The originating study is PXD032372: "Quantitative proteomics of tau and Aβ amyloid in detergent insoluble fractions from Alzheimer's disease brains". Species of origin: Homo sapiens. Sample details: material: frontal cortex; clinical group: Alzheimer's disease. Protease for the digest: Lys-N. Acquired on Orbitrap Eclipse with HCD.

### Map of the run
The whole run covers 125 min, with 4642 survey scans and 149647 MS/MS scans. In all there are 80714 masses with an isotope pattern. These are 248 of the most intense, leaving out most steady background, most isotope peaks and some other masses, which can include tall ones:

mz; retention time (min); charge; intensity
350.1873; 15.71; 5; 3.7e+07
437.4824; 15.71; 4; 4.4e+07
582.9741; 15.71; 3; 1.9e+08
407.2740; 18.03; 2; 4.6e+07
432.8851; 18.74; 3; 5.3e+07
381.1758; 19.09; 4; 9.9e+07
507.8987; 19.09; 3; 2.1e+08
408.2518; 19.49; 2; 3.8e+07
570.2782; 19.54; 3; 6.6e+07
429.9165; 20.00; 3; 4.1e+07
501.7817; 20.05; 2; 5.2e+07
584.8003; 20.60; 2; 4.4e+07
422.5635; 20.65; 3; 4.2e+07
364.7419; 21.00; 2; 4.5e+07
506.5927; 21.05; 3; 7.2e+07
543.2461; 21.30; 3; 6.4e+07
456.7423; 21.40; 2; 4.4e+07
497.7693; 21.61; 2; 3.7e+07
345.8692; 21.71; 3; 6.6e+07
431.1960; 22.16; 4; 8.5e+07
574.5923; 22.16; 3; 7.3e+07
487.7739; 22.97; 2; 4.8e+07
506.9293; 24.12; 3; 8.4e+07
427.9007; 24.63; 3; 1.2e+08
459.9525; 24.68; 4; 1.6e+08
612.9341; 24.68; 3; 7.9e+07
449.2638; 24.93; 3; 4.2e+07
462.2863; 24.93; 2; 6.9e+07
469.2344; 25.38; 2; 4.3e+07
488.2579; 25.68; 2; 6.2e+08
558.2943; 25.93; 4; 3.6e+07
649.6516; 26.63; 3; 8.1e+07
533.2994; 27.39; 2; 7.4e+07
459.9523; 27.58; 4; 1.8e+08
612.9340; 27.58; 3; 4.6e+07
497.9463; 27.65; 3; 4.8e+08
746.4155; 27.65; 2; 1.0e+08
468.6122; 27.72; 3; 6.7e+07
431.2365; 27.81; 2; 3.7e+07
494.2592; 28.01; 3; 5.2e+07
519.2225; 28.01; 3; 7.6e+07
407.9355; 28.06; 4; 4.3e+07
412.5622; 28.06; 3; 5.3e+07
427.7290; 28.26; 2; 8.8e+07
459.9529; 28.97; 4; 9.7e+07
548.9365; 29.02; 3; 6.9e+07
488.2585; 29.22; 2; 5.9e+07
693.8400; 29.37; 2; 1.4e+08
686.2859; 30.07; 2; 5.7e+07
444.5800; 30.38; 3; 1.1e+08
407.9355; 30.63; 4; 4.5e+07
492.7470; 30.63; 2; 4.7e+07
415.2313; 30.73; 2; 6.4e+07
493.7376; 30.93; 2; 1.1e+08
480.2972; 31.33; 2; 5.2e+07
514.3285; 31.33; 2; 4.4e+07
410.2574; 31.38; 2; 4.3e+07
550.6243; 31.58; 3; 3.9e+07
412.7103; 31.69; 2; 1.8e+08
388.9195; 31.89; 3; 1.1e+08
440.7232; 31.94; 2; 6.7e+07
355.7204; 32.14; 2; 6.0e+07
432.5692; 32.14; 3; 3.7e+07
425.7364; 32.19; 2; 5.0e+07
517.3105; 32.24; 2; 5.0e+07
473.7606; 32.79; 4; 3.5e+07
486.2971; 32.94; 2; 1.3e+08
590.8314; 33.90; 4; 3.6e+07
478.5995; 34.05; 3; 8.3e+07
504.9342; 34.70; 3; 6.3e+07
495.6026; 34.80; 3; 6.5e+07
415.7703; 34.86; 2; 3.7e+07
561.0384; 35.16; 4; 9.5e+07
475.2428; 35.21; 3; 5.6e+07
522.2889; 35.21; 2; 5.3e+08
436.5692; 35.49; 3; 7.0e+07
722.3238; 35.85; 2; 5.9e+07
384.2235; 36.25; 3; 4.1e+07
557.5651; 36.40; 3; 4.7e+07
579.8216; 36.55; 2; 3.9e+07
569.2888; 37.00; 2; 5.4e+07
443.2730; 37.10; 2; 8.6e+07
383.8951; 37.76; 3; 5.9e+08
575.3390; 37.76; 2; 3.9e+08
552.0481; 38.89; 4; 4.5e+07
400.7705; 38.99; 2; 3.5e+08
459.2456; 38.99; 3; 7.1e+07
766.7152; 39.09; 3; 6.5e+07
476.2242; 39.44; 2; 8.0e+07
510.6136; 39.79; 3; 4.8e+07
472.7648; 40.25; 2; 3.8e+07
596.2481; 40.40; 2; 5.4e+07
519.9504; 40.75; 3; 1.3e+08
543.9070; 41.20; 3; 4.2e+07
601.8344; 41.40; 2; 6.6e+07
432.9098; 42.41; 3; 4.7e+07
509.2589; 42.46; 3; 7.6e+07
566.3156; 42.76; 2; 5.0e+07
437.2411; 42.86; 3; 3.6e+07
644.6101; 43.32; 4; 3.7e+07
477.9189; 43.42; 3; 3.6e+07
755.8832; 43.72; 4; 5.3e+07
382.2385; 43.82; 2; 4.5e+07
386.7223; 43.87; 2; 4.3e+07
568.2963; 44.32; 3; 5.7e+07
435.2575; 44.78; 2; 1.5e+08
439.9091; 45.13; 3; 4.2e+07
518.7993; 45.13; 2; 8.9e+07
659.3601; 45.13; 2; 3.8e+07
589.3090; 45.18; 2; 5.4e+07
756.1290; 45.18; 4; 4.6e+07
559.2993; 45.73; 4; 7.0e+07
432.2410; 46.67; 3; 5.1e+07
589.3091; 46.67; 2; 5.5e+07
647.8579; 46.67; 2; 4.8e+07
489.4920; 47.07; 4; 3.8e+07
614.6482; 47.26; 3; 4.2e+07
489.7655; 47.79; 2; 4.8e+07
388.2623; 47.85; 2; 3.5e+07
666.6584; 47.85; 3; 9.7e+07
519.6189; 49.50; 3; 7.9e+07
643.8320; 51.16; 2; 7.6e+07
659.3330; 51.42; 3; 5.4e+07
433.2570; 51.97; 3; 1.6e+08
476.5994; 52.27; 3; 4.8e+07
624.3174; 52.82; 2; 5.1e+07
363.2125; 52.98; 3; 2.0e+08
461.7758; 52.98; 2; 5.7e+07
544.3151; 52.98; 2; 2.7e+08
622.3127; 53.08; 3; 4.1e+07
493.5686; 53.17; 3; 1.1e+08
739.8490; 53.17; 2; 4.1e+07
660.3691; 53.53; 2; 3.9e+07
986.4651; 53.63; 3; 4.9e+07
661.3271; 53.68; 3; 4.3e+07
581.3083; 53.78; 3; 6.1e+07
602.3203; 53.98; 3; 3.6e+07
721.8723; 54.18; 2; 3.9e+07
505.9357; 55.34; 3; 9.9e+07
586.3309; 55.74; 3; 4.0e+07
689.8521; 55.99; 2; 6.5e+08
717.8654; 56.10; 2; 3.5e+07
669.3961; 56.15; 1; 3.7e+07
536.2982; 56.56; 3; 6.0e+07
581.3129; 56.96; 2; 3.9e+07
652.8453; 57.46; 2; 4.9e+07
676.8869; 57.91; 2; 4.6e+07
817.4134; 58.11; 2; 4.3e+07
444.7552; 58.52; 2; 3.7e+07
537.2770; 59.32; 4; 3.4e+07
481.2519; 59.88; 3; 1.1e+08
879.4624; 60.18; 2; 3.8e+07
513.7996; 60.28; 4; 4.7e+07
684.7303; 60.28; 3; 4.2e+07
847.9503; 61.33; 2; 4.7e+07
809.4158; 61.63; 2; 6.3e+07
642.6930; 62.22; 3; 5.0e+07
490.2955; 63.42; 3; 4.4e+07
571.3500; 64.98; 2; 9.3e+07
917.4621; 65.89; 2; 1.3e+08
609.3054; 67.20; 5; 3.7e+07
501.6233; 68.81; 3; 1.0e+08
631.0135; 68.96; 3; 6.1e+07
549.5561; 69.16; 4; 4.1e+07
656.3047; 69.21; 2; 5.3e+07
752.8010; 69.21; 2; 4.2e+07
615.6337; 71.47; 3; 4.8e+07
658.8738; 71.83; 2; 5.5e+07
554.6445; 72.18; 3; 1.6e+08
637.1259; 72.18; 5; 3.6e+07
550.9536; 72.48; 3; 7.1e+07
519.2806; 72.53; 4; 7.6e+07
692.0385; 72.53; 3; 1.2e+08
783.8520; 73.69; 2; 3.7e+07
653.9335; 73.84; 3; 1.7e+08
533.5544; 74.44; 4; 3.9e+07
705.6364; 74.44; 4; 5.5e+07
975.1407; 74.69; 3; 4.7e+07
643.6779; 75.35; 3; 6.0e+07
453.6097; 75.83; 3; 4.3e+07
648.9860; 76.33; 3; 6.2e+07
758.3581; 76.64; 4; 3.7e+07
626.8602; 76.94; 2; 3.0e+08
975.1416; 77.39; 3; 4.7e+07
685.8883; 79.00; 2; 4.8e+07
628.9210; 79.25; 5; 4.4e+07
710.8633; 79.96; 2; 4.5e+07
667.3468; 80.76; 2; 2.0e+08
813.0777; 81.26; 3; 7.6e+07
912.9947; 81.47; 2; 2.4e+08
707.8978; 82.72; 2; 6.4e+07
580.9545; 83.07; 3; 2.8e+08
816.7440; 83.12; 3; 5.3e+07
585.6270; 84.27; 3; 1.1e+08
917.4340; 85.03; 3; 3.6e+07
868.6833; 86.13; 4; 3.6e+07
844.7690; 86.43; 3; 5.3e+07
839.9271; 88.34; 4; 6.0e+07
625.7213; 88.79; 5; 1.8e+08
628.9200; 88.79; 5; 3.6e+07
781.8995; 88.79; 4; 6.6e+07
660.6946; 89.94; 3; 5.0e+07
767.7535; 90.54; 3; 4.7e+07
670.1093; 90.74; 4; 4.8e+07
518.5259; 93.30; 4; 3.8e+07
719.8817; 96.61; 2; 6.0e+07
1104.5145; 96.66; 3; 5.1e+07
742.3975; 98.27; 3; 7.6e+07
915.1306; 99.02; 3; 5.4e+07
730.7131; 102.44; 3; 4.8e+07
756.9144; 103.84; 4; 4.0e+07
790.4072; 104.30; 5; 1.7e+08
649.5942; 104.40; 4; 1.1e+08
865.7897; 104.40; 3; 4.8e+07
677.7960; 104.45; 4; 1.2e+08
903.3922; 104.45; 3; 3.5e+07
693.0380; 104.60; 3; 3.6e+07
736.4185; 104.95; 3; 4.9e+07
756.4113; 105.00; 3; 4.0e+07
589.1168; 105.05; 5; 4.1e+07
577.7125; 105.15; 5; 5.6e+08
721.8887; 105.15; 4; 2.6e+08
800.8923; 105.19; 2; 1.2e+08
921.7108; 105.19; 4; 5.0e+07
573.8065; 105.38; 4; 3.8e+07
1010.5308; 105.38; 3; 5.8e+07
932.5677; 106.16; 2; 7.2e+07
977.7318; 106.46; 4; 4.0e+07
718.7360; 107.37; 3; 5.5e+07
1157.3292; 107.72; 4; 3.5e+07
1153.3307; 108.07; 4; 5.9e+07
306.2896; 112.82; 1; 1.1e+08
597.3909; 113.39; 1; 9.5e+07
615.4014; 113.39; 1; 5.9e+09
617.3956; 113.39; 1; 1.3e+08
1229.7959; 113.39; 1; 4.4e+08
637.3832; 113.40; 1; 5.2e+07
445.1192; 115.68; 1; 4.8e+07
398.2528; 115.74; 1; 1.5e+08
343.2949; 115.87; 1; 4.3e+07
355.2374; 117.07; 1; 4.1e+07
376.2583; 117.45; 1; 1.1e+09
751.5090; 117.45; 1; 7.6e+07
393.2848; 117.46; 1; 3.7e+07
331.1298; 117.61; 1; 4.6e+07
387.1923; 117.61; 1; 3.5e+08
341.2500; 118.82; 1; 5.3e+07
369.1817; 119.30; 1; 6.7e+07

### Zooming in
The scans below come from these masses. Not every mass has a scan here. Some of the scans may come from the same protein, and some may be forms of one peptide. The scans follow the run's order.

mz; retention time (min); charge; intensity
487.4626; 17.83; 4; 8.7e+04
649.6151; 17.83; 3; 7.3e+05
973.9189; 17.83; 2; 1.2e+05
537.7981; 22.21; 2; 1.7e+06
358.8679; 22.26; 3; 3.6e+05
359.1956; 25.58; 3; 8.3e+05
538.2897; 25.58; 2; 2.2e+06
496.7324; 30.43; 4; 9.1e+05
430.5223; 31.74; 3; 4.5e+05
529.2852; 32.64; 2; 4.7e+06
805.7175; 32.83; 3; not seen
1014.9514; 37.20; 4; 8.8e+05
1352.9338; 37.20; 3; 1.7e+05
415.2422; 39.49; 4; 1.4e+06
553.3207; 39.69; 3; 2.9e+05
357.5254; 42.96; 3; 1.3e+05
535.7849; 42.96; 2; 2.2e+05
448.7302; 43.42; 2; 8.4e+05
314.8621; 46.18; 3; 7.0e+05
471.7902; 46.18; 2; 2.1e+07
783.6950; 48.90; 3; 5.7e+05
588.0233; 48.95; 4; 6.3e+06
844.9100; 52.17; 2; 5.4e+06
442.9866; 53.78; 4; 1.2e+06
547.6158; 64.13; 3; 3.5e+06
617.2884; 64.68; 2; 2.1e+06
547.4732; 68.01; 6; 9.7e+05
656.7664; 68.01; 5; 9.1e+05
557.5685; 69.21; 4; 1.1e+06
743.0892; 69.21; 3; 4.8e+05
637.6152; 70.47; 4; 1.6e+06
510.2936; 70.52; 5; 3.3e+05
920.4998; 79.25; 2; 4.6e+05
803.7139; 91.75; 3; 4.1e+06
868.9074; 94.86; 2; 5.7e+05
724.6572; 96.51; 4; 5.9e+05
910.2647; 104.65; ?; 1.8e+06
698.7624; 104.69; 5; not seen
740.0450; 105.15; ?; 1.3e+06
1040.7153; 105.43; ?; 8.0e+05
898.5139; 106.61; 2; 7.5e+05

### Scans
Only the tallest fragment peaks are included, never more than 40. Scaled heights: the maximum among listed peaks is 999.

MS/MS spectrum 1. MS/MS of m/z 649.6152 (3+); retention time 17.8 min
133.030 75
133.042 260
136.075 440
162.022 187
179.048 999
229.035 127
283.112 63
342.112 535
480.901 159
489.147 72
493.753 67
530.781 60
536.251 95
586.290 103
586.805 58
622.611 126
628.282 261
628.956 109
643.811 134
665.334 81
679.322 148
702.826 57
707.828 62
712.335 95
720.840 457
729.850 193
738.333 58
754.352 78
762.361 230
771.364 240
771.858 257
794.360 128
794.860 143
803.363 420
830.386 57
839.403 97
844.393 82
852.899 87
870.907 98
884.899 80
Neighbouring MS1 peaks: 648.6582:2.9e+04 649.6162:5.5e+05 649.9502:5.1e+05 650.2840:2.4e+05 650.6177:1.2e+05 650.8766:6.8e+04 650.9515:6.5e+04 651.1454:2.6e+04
First choice: KRSENKNEGQDATM(ox)YC(cam) [fairly confident]
Annotated peaks: 179.048: y1, 342.112: y2, 489.147: y3, 493.753: b8²⁺, 586.290: b10²⁺, 643.811: b11²⁺, 679.322: b12²⁺, 729.850: b13²⁺, 803.363: b14²⁺, 884.899: b15²⁺, 720.840: b13-H2O²⁺, 794.360: b14-H2O²⁺, 794.860: b14-NH3²⁺, 628.282: p-CH4SO³⁺, 133.042: imm(C(cam)), 136.075: imm(Y)

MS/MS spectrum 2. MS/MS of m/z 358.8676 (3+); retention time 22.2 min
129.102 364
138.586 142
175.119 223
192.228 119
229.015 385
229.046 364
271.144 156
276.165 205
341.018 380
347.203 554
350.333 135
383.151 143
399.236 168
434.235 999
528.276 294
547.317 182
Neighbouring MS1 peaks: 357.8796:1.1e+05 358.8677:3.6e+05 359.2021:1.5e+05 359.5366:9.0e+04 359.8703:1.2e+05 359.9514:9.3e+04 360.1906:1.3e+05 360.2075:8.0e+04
First choice: KNGVELSATR [confident]
Annotated peaks: 175.119: y1, 276.165: y2, 138.586: y2²⁺, 347.203: y3, 434.235: y4, 547.317: y5, 399.236: b4, 528.276: b5

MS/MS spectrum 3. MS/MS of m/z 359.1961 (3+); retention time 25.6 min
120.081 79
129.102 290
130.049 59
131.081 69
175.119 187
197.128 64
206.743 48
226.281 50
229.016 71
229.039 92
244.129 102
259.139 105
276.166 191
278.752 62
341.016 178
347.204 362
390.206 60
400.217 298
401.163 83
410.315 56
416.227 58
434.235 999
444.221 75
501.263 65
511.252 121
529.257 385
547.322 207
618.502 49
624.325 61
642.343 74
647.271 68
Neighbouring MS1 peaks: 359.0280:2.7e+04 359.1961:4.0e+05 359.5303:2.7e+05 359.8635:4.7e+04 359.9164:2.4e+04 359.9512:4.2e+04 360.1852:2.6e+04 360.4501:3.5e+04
Against scan 2, the neutral mass is about 0.99 Da heavier. The peaks in common include that scan's y1, y2, y3, y4 and y5. Shifted by that mass: that scan's b4 to 400.217, b5 to 529.257.
First choice: KN(deam)GVELSATR [confident]
Annotated peaks: 175.119: y1, 276.166: y2, 347.204: y3, 434.235: y4, 547.322: y5, 244.129: b2, 400.217: b4, 529.257: b5, 642.343: b6, 259.139: y2-NH3, 416.227: y4-H2O, 511.252: b5-H2O, 624.325: b6-H2O, 501.263: a5, 401.163: int N(deam)GVE

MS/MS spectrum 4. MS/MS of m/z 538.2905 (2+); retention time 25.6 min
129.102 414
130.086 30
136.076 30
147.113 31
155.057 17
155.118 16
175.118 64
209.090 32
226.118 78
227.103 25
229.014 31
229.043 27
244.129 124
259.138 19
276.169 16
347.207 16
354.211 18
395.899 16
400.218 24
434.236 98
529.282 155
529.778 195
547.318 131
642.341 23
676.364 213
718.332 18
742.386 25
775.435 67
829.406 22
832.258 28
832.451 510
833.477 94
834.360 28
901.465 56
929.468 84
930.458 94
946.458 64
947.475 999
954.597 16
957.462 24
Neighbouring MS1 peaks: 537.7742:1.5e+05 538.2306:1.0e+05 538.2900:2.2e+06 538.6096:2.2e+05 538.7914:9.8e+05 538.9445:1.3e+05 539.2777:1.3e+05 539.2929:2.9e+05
Same neutral mass as scan 3, at another charge and at about the same time. The peaks in common include that scan's b2, b4, b6, y1, y2, y3, y4 and y5.
First choice: KN(deam)GVELSATR [confident]
Annotated peaks: 175.118: y1, 276.169: y2, 347.207: y3, 434.236: y4, 547.318: y5, 676.364: y6, 775.435: y7, 832.451: y8, 947.475: y9, 244.129: b2, 400.218: b4, 642.341: b6, 901.465: b9, 259.138: y2-NH3, 929.468: y9-H2O, 930.458: y9-NH3, 226.118: b2-H2O, 227.103: b2-NH3, 529.282: p-H2O²⁺, 529.778: p-NH3²⁺

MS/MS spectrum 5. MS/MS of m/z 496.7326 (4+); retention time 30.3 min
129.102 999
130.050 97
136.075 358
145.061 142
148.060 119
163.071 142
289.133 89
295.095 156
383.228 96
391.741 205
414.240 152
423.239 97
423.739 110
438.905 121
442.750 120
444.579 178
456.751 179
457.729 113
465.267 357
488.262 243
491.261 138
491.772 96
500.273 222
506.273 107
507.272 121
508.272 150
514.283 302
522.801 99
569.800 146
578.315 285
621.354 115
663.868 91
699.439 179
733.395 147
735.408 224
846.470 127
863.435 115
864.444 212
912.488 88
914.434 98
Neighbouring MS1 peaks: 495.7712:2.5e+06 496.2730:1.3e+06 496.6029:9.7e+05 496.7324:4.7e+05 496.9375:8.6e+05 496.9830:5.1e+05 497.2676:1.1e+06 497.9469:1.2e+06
First choice: KIIHEAGYSEEEC(cam)KQY [tentative]
Annotated peaks: 912.488: b8, 456.751: b8²⁺, 500.273: b9²⁺, 491.261: b9-H2O²⁺, 136.075: imm(Y)

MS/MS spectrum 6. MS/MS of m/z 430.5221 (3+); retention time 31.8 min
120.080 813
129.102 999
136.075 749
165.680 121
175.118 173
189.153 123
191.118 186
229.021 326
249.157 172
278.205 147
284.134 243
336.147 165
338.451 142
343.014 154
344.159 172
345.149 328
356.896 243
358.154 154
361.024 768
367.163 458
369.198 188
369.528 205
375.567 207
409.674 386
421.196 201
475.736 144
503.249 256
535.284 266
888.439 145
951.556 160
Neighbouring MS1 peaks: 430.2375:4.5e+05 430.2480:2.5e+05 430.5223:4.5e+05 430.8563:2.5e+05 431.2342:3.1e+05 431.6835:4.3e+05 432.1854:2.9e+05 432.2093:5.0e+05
First choice: unknown

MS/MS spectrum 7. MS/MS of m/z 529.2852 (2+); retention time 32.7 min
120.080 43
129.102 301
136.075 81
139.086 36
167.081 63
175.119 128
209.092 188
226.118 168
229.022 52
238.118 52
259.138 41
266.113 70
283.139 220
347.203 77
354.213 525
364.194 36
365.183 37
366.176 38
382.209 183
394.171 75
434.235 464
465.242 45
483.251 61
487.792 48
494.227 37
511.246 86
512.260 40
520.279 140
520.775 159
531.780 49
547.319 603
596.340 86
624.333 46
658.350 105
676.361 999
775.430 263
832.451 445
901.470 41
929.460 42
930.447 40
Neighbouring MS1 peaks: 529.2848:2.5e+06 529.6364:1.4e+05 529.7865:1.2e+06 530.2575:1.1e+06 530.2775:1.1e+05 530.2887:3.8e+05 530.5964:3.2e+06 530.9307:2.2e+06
Compared with scan 2, the neutral mass is about 17.03 Da lighter. The peaks in common include scan 2's y1, y3, y4 and y5. Moved by the same mass: scan 2's b4 to 382.209, b5 to 511.246.
First choice: KN(-nh3)GVELSATR [leaning]
Annotated peaks: 175.119: y1, 347.203: y3, 434.235: y4, 547.319: y5, 676.361: y6, 775.430: y7, 832.451: y8, 929.460: y9, 226.118: b2, 283.139: b3, 382.209: b4, 511.246: b5, 624.333: b6, 259.138: y2-NH3, 658.350: y6-H2O, 209.092: b2-NH3, 266.113: b3-NH3, 364.194: b4-H2O, 365.183: b4-NH3, 494.227: b5-NH3, 354.213: a4, 483.251: a5, 596.340: a6, 520.279: p-H2O²⁺, 520.775: p-NH3²⁺

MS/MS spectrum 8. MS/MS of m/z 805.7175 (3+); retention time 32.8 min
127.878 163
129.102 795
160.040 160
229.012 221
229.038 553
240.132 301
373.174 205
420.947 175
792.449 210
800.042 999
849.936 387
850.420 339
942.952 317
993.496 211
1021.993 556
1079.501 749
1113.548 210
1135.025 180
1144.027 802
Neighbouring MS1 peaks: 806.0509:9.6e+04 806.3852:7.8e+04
First choice: KEDGTGESAGGSPARSLTRSSTYT [fairly confident]
Annotated peaks: 849.936: y17²⁺, 942.952: y19²⁺, 993.496: y20²⁺, 1021.993: y21²⁺, 1079.501: y22²⁺, 1144.027: y23²⁺, 373.174: b3, 1135.025: y23-H2O²⁺, 240.132: b2-H2O, 800.042: p-NH3³⁺

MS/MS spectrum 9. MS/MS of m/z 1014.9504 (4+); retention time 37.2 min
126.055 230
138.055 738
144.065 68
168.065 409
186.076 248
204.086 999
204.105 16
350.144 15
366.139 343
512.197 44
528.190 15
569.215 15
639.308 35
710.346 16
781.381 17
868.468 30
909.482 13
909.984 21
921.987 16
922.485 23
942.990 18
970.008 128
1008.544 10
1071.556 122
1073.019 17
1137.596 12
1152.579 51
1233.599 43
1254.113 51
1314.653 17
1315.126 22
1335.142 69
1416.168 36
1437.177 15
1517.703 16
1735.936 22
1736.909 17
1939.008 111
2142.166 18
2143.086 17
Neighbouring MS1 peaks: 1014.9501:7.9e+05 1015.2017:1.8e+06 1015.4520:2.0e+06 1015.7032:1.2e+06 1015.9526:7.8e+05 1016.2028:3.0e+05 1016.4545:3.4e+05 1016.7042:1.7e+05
First choice: KANATIEVKAAPDITGH plus an N-glycan near 2321 Da; its composition is open [fairly confident]
Annotated peaks: 639.308: y6, 710.346: y7, 781.381: y8, 909.482: y9, 1008.544: y10, 1137.596: y11, 138.055: oxonium HexNAc fragment, 144.065: oxonium HexNAc fragment, 168.065: oxonium HexNAc-2H2O, 186.076: oxonium HexNAc-H2O, 204.086: oxonium HexNAc, 366.139: oxonium HexHexNAc, 512.197: oxonium HexHexNAcFuc, 528.190: oxonium Hex2HexNAc, 868.468: Y0²⁺, 970.008: Y1²⁺, 1071.556: Y2²⁺, 1152.579: Y3²⁺, 1233.599: Y4²⁺, 1735.936: Y0, 1939.008: Y1

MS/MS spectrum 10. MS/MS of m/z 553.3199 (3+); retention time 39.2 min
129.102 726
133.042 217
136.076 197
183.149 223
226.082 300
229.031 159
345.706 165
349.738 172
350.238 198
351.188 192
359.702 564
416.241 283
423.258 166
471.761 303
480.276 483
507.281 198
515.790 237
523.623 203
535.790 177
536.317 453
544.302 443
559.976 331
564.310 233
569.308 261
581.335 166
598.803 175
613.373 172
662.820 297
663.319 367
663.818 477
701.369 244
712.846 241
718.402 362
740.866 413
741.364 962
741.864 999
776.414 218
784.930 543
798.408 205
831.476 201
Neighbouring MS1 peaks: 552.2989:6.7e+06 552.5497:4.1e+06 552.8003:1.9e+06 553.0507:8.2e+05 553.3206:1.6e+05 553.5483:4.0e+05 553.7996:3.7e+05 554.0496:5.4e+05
First choice: KVNEVERLIHHVKG [tentative]
Annotated peaks: 345.706: y6²⁺, 536.317: y9-NH3²⁺

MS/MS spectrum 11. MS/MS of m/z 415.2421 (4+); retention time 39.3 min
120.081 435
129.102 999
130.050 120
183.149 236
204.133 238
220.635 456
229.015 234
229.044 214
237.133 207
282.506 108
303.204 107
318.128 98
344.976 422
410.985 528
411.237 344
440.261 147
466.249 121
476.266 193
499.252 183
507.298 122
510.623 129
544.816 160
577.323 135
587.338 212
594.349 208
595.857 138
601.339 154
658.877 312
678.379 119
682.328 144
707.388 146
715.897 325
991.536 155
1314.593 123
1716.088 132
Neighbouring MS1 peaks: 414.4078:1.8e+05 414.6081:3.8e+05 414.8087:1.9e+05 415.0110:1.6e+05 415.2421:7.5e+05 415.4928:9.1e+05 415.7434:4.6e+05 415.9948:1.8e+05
First choice: KVNEVERLIHHVKG [confident]
Annotated peaks: 204.133: y2, 303.204: y3, 440.261: y4, 220.635: y4²⁺, 577.323: y5, 544.816: y9²⁺, 594.349: y10²⁺, 658.877: y11²⁺, 715.897: y12²⁺, 510.623: y13³⁺, 678.379: b11²⁺, 707.388: y12-NH3²⁺, 682.328: b6-NH3, 476.266: b8-NH3²⁺, 601.339: b10-NH3²⁺, 410.985: p-NH3⁴⁺, 237.133: int HV, 411.237: p-NH3⁴⁺ M+1

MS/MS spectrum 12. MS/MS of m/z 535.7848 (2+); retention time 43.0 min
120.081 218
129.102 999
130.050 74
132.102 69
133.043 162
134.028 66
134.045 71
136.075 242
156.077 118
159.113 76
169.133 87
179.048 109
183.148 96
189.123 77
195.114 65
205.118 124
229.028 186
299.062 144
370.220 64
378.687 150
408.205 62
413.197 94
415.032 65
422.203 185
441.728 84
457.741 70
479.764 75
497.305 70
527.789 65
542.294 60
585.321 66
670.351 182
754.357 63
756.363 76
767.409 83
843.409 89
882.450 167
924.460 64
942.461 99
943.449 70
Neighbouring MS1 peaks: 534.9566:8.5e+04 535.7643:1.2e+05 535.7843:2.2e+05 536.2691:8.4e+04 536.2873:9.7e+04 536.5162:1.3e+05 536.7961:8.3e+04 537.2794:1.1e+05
First choice: KTRFAYDGL [confident]
Annotated peaks: 132.102: y1, 189.123: y2, 942.461: y8, 767.409: b6, 882.450: b7, 441.728: b7²⁺, 924.460: y8-H2O, 120.081: imm(F), 136.075: imm(Y)

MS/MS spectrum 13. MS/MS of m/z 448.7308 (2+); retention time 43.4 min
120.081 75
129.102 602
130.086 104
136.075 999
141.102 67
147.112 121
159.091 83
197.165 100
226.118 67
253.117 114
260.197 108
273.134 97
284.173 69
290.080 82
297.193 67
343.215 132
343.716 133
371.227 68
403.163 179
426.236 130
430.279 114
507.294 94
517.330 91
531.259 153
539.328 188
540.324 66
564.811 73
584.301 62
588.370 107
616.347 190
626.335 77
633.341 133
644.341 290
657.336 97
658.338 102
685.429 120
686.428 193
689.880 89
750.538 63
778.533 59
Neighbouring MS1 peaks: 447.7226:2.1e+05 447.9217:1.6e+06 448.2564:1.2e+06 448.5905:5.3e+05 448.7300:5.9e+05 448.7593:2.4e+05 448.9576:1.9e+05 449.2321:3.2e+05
First choice: unidentified

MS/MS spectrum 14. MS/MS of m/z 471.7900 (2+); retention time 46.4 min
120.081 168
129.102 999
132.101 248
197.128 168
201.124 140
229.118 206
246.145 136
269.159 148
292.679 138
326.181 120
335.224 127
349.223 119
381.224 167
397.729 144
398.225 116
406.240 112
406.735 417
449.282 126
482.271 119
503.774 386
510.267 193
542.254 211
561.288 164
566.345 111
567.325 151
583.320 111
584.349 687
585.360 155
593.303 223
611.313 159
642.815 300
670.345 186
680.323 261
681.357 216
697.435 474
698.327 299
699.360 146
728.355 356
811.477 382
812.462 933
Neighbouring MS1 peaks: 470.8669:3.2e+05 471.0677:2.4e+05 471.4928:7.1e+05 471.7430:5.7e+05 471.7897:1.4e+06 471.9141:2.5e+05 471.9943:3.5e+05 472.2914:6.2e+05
First choice: KRALDLNL [fairly confident]
Annotated peaks: 132.101: y1, 246.145: y2, 584.349: b5, 292.679: b5²⁺, 697.435: b6, 349.223: b6²⁺, 811.477: b7, 406.240: b7²⁺, 229.118: y2-NH3, 566.345: b5-H2O, 567.325: b5-NH3, 397.729: b7-NH3²⁺

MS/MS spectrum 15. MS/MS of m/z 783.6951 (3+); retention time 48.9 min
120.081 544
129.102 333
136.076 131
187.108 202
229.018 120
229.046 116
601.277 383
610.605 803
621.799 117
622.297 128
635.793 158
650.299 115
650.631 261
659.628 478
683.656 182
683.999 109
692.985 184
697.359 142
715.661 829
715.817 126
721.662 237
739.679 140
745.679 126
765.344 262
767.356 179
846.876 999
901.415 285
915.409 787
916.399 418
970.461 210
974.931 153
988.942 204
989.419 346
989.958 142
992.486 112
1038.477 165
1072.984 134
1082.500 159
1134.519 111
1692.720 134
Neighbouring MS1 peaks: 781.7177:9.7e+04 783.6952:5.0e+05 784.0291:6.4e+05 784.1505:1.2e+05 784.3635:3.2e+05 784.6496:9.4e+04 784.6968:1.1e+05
First choice: KPRAEDSGEYHC(cam)VYHFVSAP [confident]
Annotated peaks: 187.108: y2, 697.359: b6, 970.461: b9, 635.793: b11²⁺, 715.817: b12²⁺, 765.344: b13²⁺, 846.876: b14²⁺, 915.409: b15²⁺, 988.942: b16²⁺, 1038.477: b17²⁺, 1072.984: b18-H2O²⁺, 120.081: imm(F), 136.076: imm(Y)

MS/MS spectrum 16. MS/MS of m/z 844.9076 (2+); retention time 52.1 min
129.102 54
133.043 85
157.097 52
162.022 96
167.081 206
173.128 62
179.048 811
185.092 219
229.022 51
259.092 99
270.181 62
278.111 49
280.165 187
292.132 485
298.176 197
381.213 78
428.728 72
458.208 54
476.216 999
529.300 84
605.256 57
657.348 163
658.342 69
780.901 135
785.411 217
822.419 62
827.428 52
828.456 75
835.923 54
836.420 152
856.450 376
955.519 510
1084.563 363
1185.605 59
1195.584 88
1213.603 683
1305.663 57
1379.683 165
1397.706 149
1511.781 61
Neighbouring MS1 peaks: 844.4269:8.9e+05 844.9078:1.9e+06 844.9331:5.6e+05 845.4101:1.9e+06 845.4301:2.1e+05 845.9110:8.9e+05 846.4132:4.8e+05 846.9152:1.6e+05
First choice: KAVTEGAQAVEEPSIC(cam) [confident]
Annotated peaks: 179.048: y1, 292.132: y2, 476.216: y4, 605.256: y5, 529.300: b5, 657.348: b7, 785.411: b8, 856.450: b9, 428.728: b9²⁺, 955.519: b10, 1084.563: b11, 1213.603: b12, 458.208: y4-H2O, 1195.584: b12-H2O, 1379.683: b14-H2O, 828.456: a9, 1185.605: a12, 157.097: int PS-CO, 167.081: int PS-H2O, 185.092: int PS, 259.092: int EE, 280.165: int PSI-H2O, 298.176: int PSI, 133.043: imm(C(cam))

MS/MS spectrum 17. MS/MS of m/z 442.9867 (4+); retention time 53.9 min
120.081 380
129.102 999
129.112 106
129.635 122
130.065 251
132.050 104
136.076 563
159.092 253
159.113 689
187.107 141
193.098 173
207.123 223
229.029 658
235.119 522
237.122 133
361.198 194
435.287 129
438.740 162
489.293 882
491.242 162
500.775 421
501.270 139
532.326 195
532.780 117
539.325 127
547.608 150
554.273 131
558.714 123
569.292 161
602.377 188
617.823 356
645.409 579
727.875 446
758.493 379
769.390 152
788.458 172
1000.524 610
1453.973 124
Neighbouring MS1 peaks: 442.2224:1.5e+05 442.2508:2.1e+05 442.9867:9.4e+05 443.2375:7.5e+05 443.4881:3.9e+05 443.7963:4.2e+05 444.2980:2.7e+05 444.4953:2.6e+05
First choice: KSVGYPHPDWIWRK [confident]
Annotated peaks: 489.293: y3, 602.377: y4, 788.458: y5, 1000.524: y7, 500.775: y7²⁺, 569.292: y8²⁺, 617.823: y9²⁺, 727.875: y11²⁺, 547.608: y13³⁺, 769.390: b7, 491.242: b9²⁺, 129.102: y1-H2O, 129.112: imm(R), 136.076: imm(Y), 159.092: imm(W)

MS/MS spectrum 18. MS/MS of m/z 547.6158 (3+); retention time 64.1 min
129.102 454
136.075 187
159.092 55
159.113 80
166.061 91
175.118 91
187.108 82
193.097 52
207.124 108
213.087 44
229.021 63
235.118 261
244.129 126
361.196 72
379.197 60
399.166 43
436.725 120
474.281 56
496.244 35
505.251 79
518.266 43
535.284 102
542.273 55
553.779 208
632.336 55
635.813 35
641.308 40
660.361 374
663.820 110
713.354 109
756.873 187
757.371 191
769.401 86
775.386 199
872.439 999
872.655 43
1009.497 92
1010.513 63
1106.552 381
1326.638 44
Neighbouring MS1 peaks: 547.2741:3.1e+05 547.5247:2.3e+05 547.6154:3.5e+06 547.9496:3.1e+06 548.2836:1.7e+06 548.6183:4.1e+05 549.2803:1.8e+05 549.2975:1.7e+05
Relative to scan 17, the neutral mass is about 128.09 Da lighter. The peaks in common include that scan's b7. Moved by the same mass, divided by the ion's charge: scan 17's y3 to 361.196 (y2 here), y4 to 474.281 (y3 here), y5 to 660.361 (y4 here), y7 to 872.439 (y6 here), y7²⁺ to 436.725 (y6²⁺ here).
First choice: KSVGYPHPDWIWR [confident]
Annotated peaks: 175.118: y1, 361.196: y2, 474.281: y3, 660.361: y4, 775.386: y5, 872.439: y6, 436.725: y6²⁺, 1009.497: y7, 505.251: y7²⁺, 1106.552: y8, 553.779: y8²⁺, 1326.638: y10, 663.820: y10²⁺, 713.354: y11²⁺, 756.873: y12²⁺, 535.284: b5, 632.336: b6, 769.401: b7, 757.371: y5-H2O, 496.244: y7-H2O²⁺, 518.266: b5-NH3, 159.113: int SV-CO, 187.108: int SV, 207.124: int PH-CO, 213.087: int PD, 235.118: int PH, 244.129: int SVG, 399.166: int PDW, 136.075: imm(Y), 159.092: imm(W)

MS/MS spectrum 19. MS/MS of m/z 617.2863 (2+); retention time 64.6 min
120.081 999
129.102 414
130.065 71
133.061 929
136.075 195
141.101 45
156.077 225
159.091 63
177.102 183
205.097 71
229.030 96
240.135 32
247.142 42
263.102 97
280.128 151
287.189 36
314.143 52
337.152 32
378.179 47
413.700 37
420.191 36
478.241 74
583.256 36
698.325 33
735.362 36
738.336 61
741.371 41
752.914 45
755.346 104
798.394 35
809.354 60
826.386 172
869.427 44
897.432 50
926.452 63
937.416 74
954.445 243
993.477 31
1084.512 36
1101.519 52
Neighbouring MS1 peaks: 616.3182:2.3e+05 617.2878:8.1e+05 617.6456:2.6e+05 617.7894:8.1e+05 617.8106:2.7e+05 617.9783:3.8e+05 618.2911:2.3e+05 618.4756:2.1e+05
First choice: KWYYNAAGFN [confident]
Annotated peaks: 133.061: y1, 280.128: y2, 337.152: y3, 478.241: b3, 755.346: b5, 378.179: b5²⁺, 826.386: b6, 413.700: b6²⁺, 897.432: b7, 954.445: b8, 1101.519: b9, 263.102: y2-NH3, 738.336: b5-NH3, 809.354: b6-NH3, 937.416: b8-NH3, 287.189: a2, 798.394: a6, 869.427: a7, 926.452: a8, 177.102: int GF-CO, 205.097: int GF, 314.143: int NAAG, 120.081: imm(F), 136.075: imm(Y), 159.091: imm(W)

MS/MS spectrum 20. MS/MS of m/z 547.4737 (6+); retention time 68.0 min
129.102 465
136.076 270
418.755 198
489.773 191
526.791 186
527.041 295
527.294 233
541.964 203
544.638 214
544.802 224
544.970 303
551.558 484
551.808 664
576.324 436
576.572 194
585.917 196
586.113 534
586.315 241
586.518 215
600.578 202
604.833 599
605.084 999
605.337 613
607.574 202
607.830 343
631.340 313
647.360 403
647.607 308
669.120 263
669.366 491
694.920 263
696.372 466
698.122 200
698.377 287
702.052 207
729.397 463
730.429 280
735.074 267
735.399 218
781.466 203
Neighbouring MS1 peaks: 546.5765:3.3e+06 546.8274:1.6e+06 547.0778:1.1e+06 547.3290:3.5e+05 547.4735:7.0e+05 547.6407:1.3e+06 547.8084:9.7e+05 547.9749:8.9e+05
First choice: KLLHDSGLNVVVLEARDRVGGRTYTLRNQ [tentative]
Annotated peaks: 702.052: y18³⁺, 735.074: y19³⁺, 489.773: b9²⁺, 694.920: b13²⁺, 544.638: p-NH3⁶⁺, 136.076: imm(Y), 544.802: p-NH3⁶⁺ M+1, 544.970: p-NH3⁶⁺ M+2

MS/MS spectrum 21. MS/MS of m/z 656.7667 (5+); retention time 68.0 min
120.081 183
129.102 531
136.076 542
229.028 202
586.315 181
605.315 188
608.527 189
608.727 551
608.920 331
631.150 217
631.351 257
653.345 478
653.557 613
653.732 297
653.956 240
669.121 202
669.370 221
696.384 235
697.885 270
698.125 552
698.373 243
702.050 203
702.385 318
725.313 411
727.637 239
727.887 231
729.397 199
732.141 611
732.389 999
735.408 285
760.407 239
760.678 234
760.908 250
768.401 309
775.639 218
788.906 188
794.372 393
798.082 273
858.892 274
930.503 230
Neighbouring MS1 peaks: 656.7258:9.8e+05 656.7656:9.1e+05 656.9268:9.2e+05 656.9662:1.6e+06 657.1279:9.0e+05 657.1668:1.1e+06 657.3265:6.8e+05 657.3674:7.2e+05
First choice: KLLHDSGLNVVVLEARDRVGGRTYTLRNQ [tentative]
Annotated peaks: 631.351: y5, 768.401: y13²⁺, 702.050: y18³⁺, 608.527: y27⁵⁺, 631.150: y28⁵⁺, 930.503: b17²⁺, 702.385: y12-NH3²⁺, 136.076: imm(Y), 608.727: y27⁵⁺ M+1

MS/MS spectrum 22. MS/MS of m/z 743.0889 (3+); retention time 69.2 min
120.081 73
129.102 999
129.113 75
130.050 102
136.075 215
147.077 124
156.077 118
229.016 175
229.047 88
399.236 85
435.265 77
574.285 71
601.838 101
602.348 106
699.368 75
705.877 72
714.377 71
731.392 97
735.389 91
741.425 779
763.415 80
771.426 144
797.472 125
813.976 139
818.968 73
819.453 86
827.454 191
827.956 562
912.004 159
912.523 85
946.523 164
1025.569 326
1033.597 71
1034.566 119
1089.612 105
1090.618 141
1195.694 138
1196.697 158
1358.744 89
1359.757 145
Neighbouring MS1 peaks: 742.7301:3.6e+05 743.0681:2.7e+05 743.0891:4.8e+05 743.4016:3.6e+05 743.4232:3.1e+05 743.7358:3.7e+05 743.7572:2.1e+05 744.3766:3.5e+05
First choice: RIASQVAALDLGYKPGVEAIR [fairly confident]
Annotated peaks: 741.425: y7, 435.265: y8²⁺, 1089.612: y10, 601.838: y11²⁺, 797.472: b8, 399.236: b8²⁺, 1025.569: b10, 1195.694: b12, 1358.744: b13, 827.454: y16-H2O²⁺, 827.956: y16-NH3²⁺, 129.113: a1, 136.075: imm(Y), 1090.618: y10 M+1, 1196.697: b12 M+1, 1359.757: b13 M+1

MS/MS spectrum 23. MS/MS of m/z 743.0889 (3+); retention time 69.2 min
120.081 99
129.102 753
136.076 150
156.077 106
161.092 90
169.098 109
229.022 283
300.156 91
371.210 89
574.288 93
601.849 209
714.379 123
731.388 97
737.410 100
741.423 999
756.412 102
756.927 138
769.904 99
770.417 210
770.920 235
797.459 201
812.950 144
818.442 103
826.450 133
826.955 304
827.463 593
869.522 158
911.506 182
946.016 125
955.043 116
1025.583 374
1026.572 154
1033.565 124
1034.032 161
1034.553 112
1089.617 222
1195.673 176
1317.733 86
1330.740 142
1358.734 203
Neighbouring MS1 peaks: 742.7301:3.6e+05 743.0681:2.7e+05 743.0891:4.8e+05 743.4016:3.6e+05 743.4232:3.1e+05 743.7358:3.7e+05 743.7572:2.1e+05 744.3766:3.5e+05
The same precursor as scan 22 and at about the same time. The peaks in common include scan 22's b8, b10, b12, b13, y7, y10 and y11²⁺.
First choice: RIASQVAALDLGYKPGVEAIR [fairly confident]
Annotated peaks: 741.423: y7, 371.210: y7²⁺, 869.522: y8, 1089.617: y10, 601.849: y11²⁺, 1317.733: y12, 797.459: b8, 1025.583: b10, 1195.673: b12, 1358.734: b13, 827.463: y16-H2O²⁺, 1330.740: a13, 737.410: p-NH3³⁺, 300.156: int ALD, 136.076: imm(Y)

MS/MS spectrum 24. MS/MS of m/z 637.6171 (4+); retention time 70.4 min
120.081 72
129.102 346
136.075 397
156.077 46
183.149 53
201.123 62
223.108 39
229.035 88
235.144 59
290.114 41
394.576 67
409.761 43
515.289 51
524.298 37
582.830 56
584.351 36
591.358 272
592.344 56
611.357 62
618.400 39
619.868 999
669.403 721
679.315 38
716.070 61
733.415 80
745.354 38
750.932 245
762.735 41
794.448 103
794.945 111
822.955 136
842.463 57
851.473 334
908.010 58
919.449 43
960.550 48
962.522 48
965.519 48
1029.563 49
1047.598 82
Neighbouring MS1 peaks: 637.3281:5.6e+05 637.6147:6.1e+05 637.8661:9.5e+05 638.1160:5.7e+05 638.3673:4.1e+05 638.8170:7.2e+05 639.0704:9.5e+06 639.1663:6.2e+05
First choice: KVKYVDLGGSYVGPTQNRILRLA [fairly confident]
Annotated peaks: 591.358: y10²⁺, 394.576: y10³⁺, 619.868: y11²⁺, 669.403: y12²⁺, 750.932: y13²⁺, 794.448: y14²⁺, 822.955: y15²⁺, 851.473: y16²⁺, 908.010: y17²⁺, 965.519: y18²⁺, 618.400: b5, 733.415: b6, 960.550: b9, 1047.598: b10, 524.298: b10²⁺, 611.357: y11-NH3²⁺, 842.463: y16-H2O²⁺, 1029.563: b10-H2O, 515.289: b10-H2O²⁺, 136.075: imm(Y), 794.945: y14²⁺ M+1

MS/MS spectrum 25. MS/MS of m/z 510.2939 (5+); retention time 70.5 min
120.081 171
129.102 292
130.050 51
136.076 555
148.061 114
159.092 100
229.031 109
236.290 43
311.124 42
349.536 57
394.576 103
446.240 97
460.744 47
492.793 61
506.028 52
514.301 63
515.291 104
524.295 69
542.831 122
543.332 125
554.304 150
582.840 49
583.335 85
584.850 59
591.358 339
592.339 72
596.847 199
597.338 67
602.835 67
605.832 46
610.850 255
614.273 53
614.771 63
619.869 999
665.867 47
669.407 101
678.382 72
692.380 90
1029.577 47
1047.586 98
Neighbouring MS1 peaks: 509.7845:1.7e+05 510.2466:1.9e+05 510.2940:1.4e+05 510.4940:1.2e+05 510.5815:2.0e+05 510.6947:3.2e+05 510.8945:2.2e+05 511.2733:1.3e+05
Same neutral mass as scan 24, in a different charge state and at about the same time. Shared peaks include scan 24's b10, b10²⁺, y10²⁺, y10³⁺, y11²⁺ and y12²⁺.
First choice: KVKYVDLGGSYVGPTQNRILRLA [tentative]
Annotated peaks: 542.831: y9²⁺, 591.358: y10²⁺, 394.576: y10³⁺, 619.869: y11²⁺, 669.407: y12²⁺, 1047.586: b10, 524.295: b10²⁺, 605.832: b11²⁺, 582.840: y10-NH3²⁺, 1029.577: b10-H2O, 515.291: b10-H2O²⁺, 136.076: imm(Y), 543.332: y9²⁺ M+1

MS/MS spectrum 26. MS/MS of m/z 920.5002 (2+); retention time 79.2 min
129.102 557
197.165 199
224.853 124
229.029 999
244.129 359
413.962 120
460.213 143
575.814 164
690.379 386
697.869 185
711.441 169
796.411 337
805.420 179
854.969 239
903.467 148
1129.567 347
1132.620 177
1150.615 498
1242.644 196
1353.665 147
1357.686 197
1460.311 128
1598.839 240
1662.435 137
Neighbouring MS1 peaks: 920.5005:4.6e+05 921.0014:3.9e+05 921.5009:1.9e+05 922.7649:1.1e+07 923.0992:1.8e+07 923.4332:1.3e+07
First choice: KILQDIASGSHPFSQVL [confident]
Annotated peaks: 690.379: y6, 1129.567: y11, 1242.644: y12, 1357.686: y13, 1598.839: y15, 711.441: b6, 1150.615: b11, 575.814: b11²⁺, 697.869: b13²⁺, 805.420: b15²⁺, 854.969: b16²⁺, 1132.620: b11-H2O, 796.411: b15-H2O²⁺

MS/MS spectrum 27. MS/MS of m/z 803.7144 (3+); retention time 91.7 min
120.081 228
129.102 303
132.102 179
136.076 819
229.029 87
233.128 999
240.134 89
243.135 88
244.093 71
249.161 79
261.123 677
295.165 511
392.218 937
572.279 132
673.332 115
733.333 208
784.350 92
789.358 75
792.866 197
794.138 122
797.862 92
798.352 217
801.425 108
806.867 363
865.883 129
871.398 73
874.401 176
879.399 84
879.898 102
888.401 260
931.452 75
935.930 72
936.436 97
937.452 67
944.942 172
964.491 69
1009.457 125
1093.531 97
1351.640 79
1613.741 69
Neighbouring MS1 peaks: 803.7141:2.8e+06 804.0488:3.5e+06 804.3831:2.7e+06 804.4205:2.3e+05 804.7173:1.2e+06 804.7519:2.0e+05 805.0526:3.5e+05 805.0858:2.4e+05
First choice: KEQWTKYEEENFYLEPYL [confident]
Annotated peaks: 132.102: y1, 295.165: y2, 392.218: y3, 572.279: b4, 673.332: b5, 801.425: b6, 964.491: b7, 1093.531: b8, 733.333: b11²⁺, 806.867: b12²⁺, 888.401: b13²⁺, 944.942: b14²⁺, 1009.457: b15²⁺, 240.134: b2-H2O, 797.862: b12-H2O²⁺, 798.352: b12-NH3²⁺, 879.399: b13-H2O²⁺, 935.930: b14-H2O²⁺, 936.436: b14-NH3²⁺, 233.128: int PY-CO, 243.135: int LE, 244.093: int EN, 261.123: int PY, 120.081: imm(F), 136.076: imm(Y), 879.898: b13-H2O²⁺ M+1

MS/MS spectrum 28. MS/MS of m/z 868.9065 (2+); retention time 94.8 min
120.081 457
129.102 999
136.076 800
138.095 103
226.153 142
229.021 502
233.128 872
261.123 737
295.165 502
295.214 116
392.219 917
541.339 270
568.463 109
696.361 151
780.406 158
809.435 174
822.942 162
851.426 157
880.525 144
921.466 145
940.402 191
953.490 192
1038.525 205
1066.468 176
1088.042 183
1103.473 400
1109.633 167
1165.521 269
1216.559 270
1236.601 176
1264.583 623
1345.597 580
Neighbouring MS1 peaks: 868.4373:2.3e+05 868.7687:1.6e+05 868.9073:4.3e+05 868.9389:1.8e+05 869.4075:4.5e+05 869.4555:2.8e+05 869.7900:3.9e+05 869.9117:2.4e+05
First choice: KYEEENFYLEPYL [fairly confident]
Annotated peaks: 295.165: y2, 392.219: y3, 940.402: b7, 1103.473: b8, 1216.559: b9, 1345.597: b10, 120.081: imm(F), 136.076: imm(Y)

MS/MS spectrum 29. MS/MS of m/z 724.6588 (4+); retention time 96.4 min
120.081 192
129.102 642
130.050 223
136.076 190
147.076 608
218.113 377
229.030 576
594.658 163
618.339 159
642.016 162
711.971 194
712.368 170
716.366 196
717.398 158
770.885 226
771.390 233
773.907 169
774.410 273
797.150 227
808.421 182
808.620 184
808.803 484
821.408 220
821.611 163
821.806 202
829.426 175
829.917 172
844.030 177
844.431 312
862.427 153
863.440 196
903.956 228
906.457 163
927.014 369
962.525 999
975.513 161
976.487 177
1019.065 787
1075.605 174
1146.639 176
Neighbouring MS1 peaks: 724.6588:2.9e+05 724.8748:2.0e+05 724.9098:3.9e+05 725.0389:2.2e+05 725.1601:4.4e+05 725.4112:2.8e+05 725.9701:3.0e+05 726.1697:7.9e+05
First choice: KKPMVVLGSSALQRNDGAAILAAVSSIAQ [fairly confident]
Annotated peaks: 147.076: y1, 218.113: y2, 129.102: b2²⁺, 594.658: b17³⁺, 927.014: b18²⁺, 618.339: b18³⁺, 962.525: b19²⁺, 642.016: b19³⁺, 1019.065: b20²⁺, 1075.605: b21²⁺, 717.398: b21³⁺, 1146.639: b23²⁺, 130.050: y1-NH3

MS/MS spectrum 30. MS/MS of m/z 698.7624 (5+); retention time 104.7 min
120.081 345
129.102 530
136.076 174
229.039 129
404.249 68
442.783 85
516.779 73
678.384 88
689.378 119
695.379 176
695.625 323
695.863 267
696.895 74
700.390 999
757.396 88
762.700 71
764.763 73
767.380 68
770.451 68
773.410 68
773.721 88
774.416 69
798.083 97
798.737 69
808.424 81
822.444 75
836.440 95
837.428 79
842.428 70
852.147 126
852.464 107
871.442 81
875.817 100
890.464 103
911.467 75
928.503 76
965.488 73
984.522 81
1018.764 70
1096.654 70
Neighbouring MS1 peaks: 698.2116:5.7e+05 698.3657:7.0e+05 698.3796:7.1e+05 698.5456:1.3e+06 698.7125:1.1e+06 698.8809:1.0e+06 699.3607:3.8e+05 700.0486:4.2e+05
First choice: unknown

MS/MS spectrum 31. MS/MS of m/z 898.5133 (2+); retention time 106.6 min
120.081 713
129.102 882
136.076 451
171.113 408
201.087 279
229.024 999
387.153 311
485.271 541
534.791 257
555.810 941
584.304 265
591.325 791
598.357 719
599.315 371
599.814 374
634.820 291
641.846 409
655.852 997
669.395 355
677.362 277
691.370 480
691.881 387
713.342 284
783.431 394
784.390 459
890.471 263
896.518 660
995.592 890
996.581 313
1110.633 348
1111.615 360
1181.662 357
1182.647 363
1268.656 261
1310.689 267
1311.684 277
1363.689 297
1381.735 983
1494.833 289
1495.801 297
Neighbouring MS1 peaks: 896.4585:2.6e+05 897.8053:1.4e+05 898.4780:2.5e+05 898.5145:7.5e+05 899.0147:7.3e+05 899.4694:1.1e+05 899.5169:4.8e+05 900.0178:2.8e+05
First choice: KDVAAIAGGLVDAEALVAL [confident]
Annotated peaks: 485.271: b5, 598.357: b6, 669.395: b7, 783.431: b9, 896.518: b10, 995.592: b11, 1110.633: b12, 555.810: b12²⁺, 1181.662: b13, 591.325: b13²⁺, 1310.689: b14, 655.852: b14²⁺, 1381.735: b15, 691.370: b15²⁺, 1494.833: b16, 171.113: int VA, 201.087: int AE, 387.153: int DAEA, 1311.684: b14 M+1

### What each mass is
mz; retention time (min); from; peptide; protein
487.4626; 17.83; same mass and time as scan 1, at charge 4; KRSENKNEGQDATM(ox)YC(cam); NPTN
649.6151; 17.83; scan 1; KRSENKNEGQDATM(ox)YC(cam); NPTN
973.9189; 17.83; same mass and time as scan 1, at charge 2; KRSENKNEGQDATM(ox)YC(cam); NPTN
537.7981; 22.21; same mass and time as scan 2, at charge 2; KNGVELSATR; NPTN
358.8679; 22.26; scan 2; KNGVELSATR; NPTN
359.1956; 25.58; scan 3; KN(deam)GVELSATR; NPTN
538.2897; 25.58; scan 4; KN(deam)GVELSATR; NPTN
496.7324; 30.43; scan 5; KIIHEAGYSEEEC(cam)KQY (uncertain); GNAI1, if the peptide is right
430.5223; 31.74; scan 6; no label; -
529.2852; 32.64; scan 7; KN(-nh3)GVELSATR (uncertain); NPTN, if the peptide is right
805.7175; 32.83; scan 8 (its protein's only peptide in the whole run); KEDGTGESAGGSPARSLTRSSTYT; SNPH (rests on one peptide)
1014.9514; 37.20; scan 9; KANATIEVKAAPDITGH carrying about 2321 Da of N-glycan of unsettled composition; NPTN
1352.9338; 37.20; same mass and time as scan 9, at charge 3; KANATIEVKAAPDITGH, glycosylated (about 2321 Da of glycan, composition uncertain); NPTN
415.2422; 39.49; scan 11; KVNEVERLIHHVKG; MAOB
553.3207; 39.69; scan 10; KVNEVERLIHHVKG (uncertain); MAOB, if the peptide is right
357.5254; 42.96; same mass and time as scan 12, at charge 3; KTRFAYDGL; NDUFS1
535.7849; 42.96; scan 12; KTRFAYDGL; NDUFS1
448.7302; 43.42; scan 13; no label; -
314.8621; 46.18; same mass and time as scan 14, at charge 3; KRALDLNL; UQCRB
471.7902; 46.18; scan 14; KRALDLNL; UQCRB
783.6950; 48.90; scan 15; KPRAEDSGEYHC(cam)VYHFVSAP; NPTN
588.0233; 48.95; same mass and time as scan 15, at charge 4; KPRAEDSGEYHC(cam)VYHFVSAP; NPTN
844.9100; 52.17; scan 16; KAVTEGAQAVEEPSIC(cam); NDUFS1
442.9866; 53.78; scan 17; KSVGYPHPDWIWRK; NPTN
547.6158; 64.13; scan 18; KSVGYPHPDWIWR; NPTN
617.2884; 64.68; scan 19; KWYYNAAGFN; UQCRB
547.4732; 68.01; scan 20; KLLHDSGLNVVVLEARDRVGGRTYTLRNQ (uncertain); MAOB, if the peptide is right
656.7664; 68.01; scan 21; KLLHDSGLNVVVLEARDRVGGRTYTLRNQ (uncertain); MAOB, if the peptide is right
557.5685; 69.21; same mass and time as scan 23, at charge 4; RIASQVAALDLGYKPGVEAIR; NDUFS1
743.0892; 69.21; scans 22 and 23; RIASQVAALDLGYKPGVEAIR; NDUFS1
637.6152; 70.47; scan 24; KVKYVDLGGSYVGPTQNRILRLA; MAOB
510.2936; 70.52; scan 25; KVKYVDLGGSYVGPTQNRILRLA (uncertain); MAOB, if the peptide is right
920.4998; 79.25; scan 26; KILQDIASGSHPFSQVL; NDUFS1
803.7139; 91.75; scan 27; KEQWTKYEEENFYLEPYL; UQCRB
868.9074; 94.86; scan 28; KYEEENFYLEPYL; UQCRB
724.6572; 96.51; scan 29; KKPMVVLGSSALQRNDGAAILAAVSSIAQ; NDUFS1
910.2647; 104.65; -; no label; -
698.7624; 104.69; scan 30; no label; -
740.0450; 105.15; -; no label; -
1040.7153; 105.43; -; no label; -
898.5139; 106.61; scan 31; KDVAAIAGGLVDAEALVAL; NDUFS1

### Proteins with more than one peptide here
- Scans 1, 2, 3, 4, 9, 15, 17 and 18: 6 peptides of Neuroplastin (NPTN, Q9Y639). These scans cover residues 186-195 and 207-273 of its 398 residues. Scan 7 may belong here too.
- Scans 11 and 24: 2 peptides of Amine oxidase [flavin-containing] B (MAOB, P27338). These scans cover residues 50-72 and 81-94 of its 520 residues. Scans 10, 20, 21 and 25 may belong here too.
- Scans 12, 16, 22, 23, 26, 29 and 31: 6 peptides of NADH-ubiquinone oxidoreductase 75 kDa subunit, mitochondrial (NDUFS1, P28331). These scans cover residues 289-297, 336-354, 450-466, 470-498, 518-538 and 712-727 of its 727 residues.
- Scans 14, 19, 27 and 28: 4 peptides of Cytochrome b-c1 complex subunit 7 (UQCRB, P14927). These scans cover residues 19-28, 64-71 and 78-95 of its 111 residues.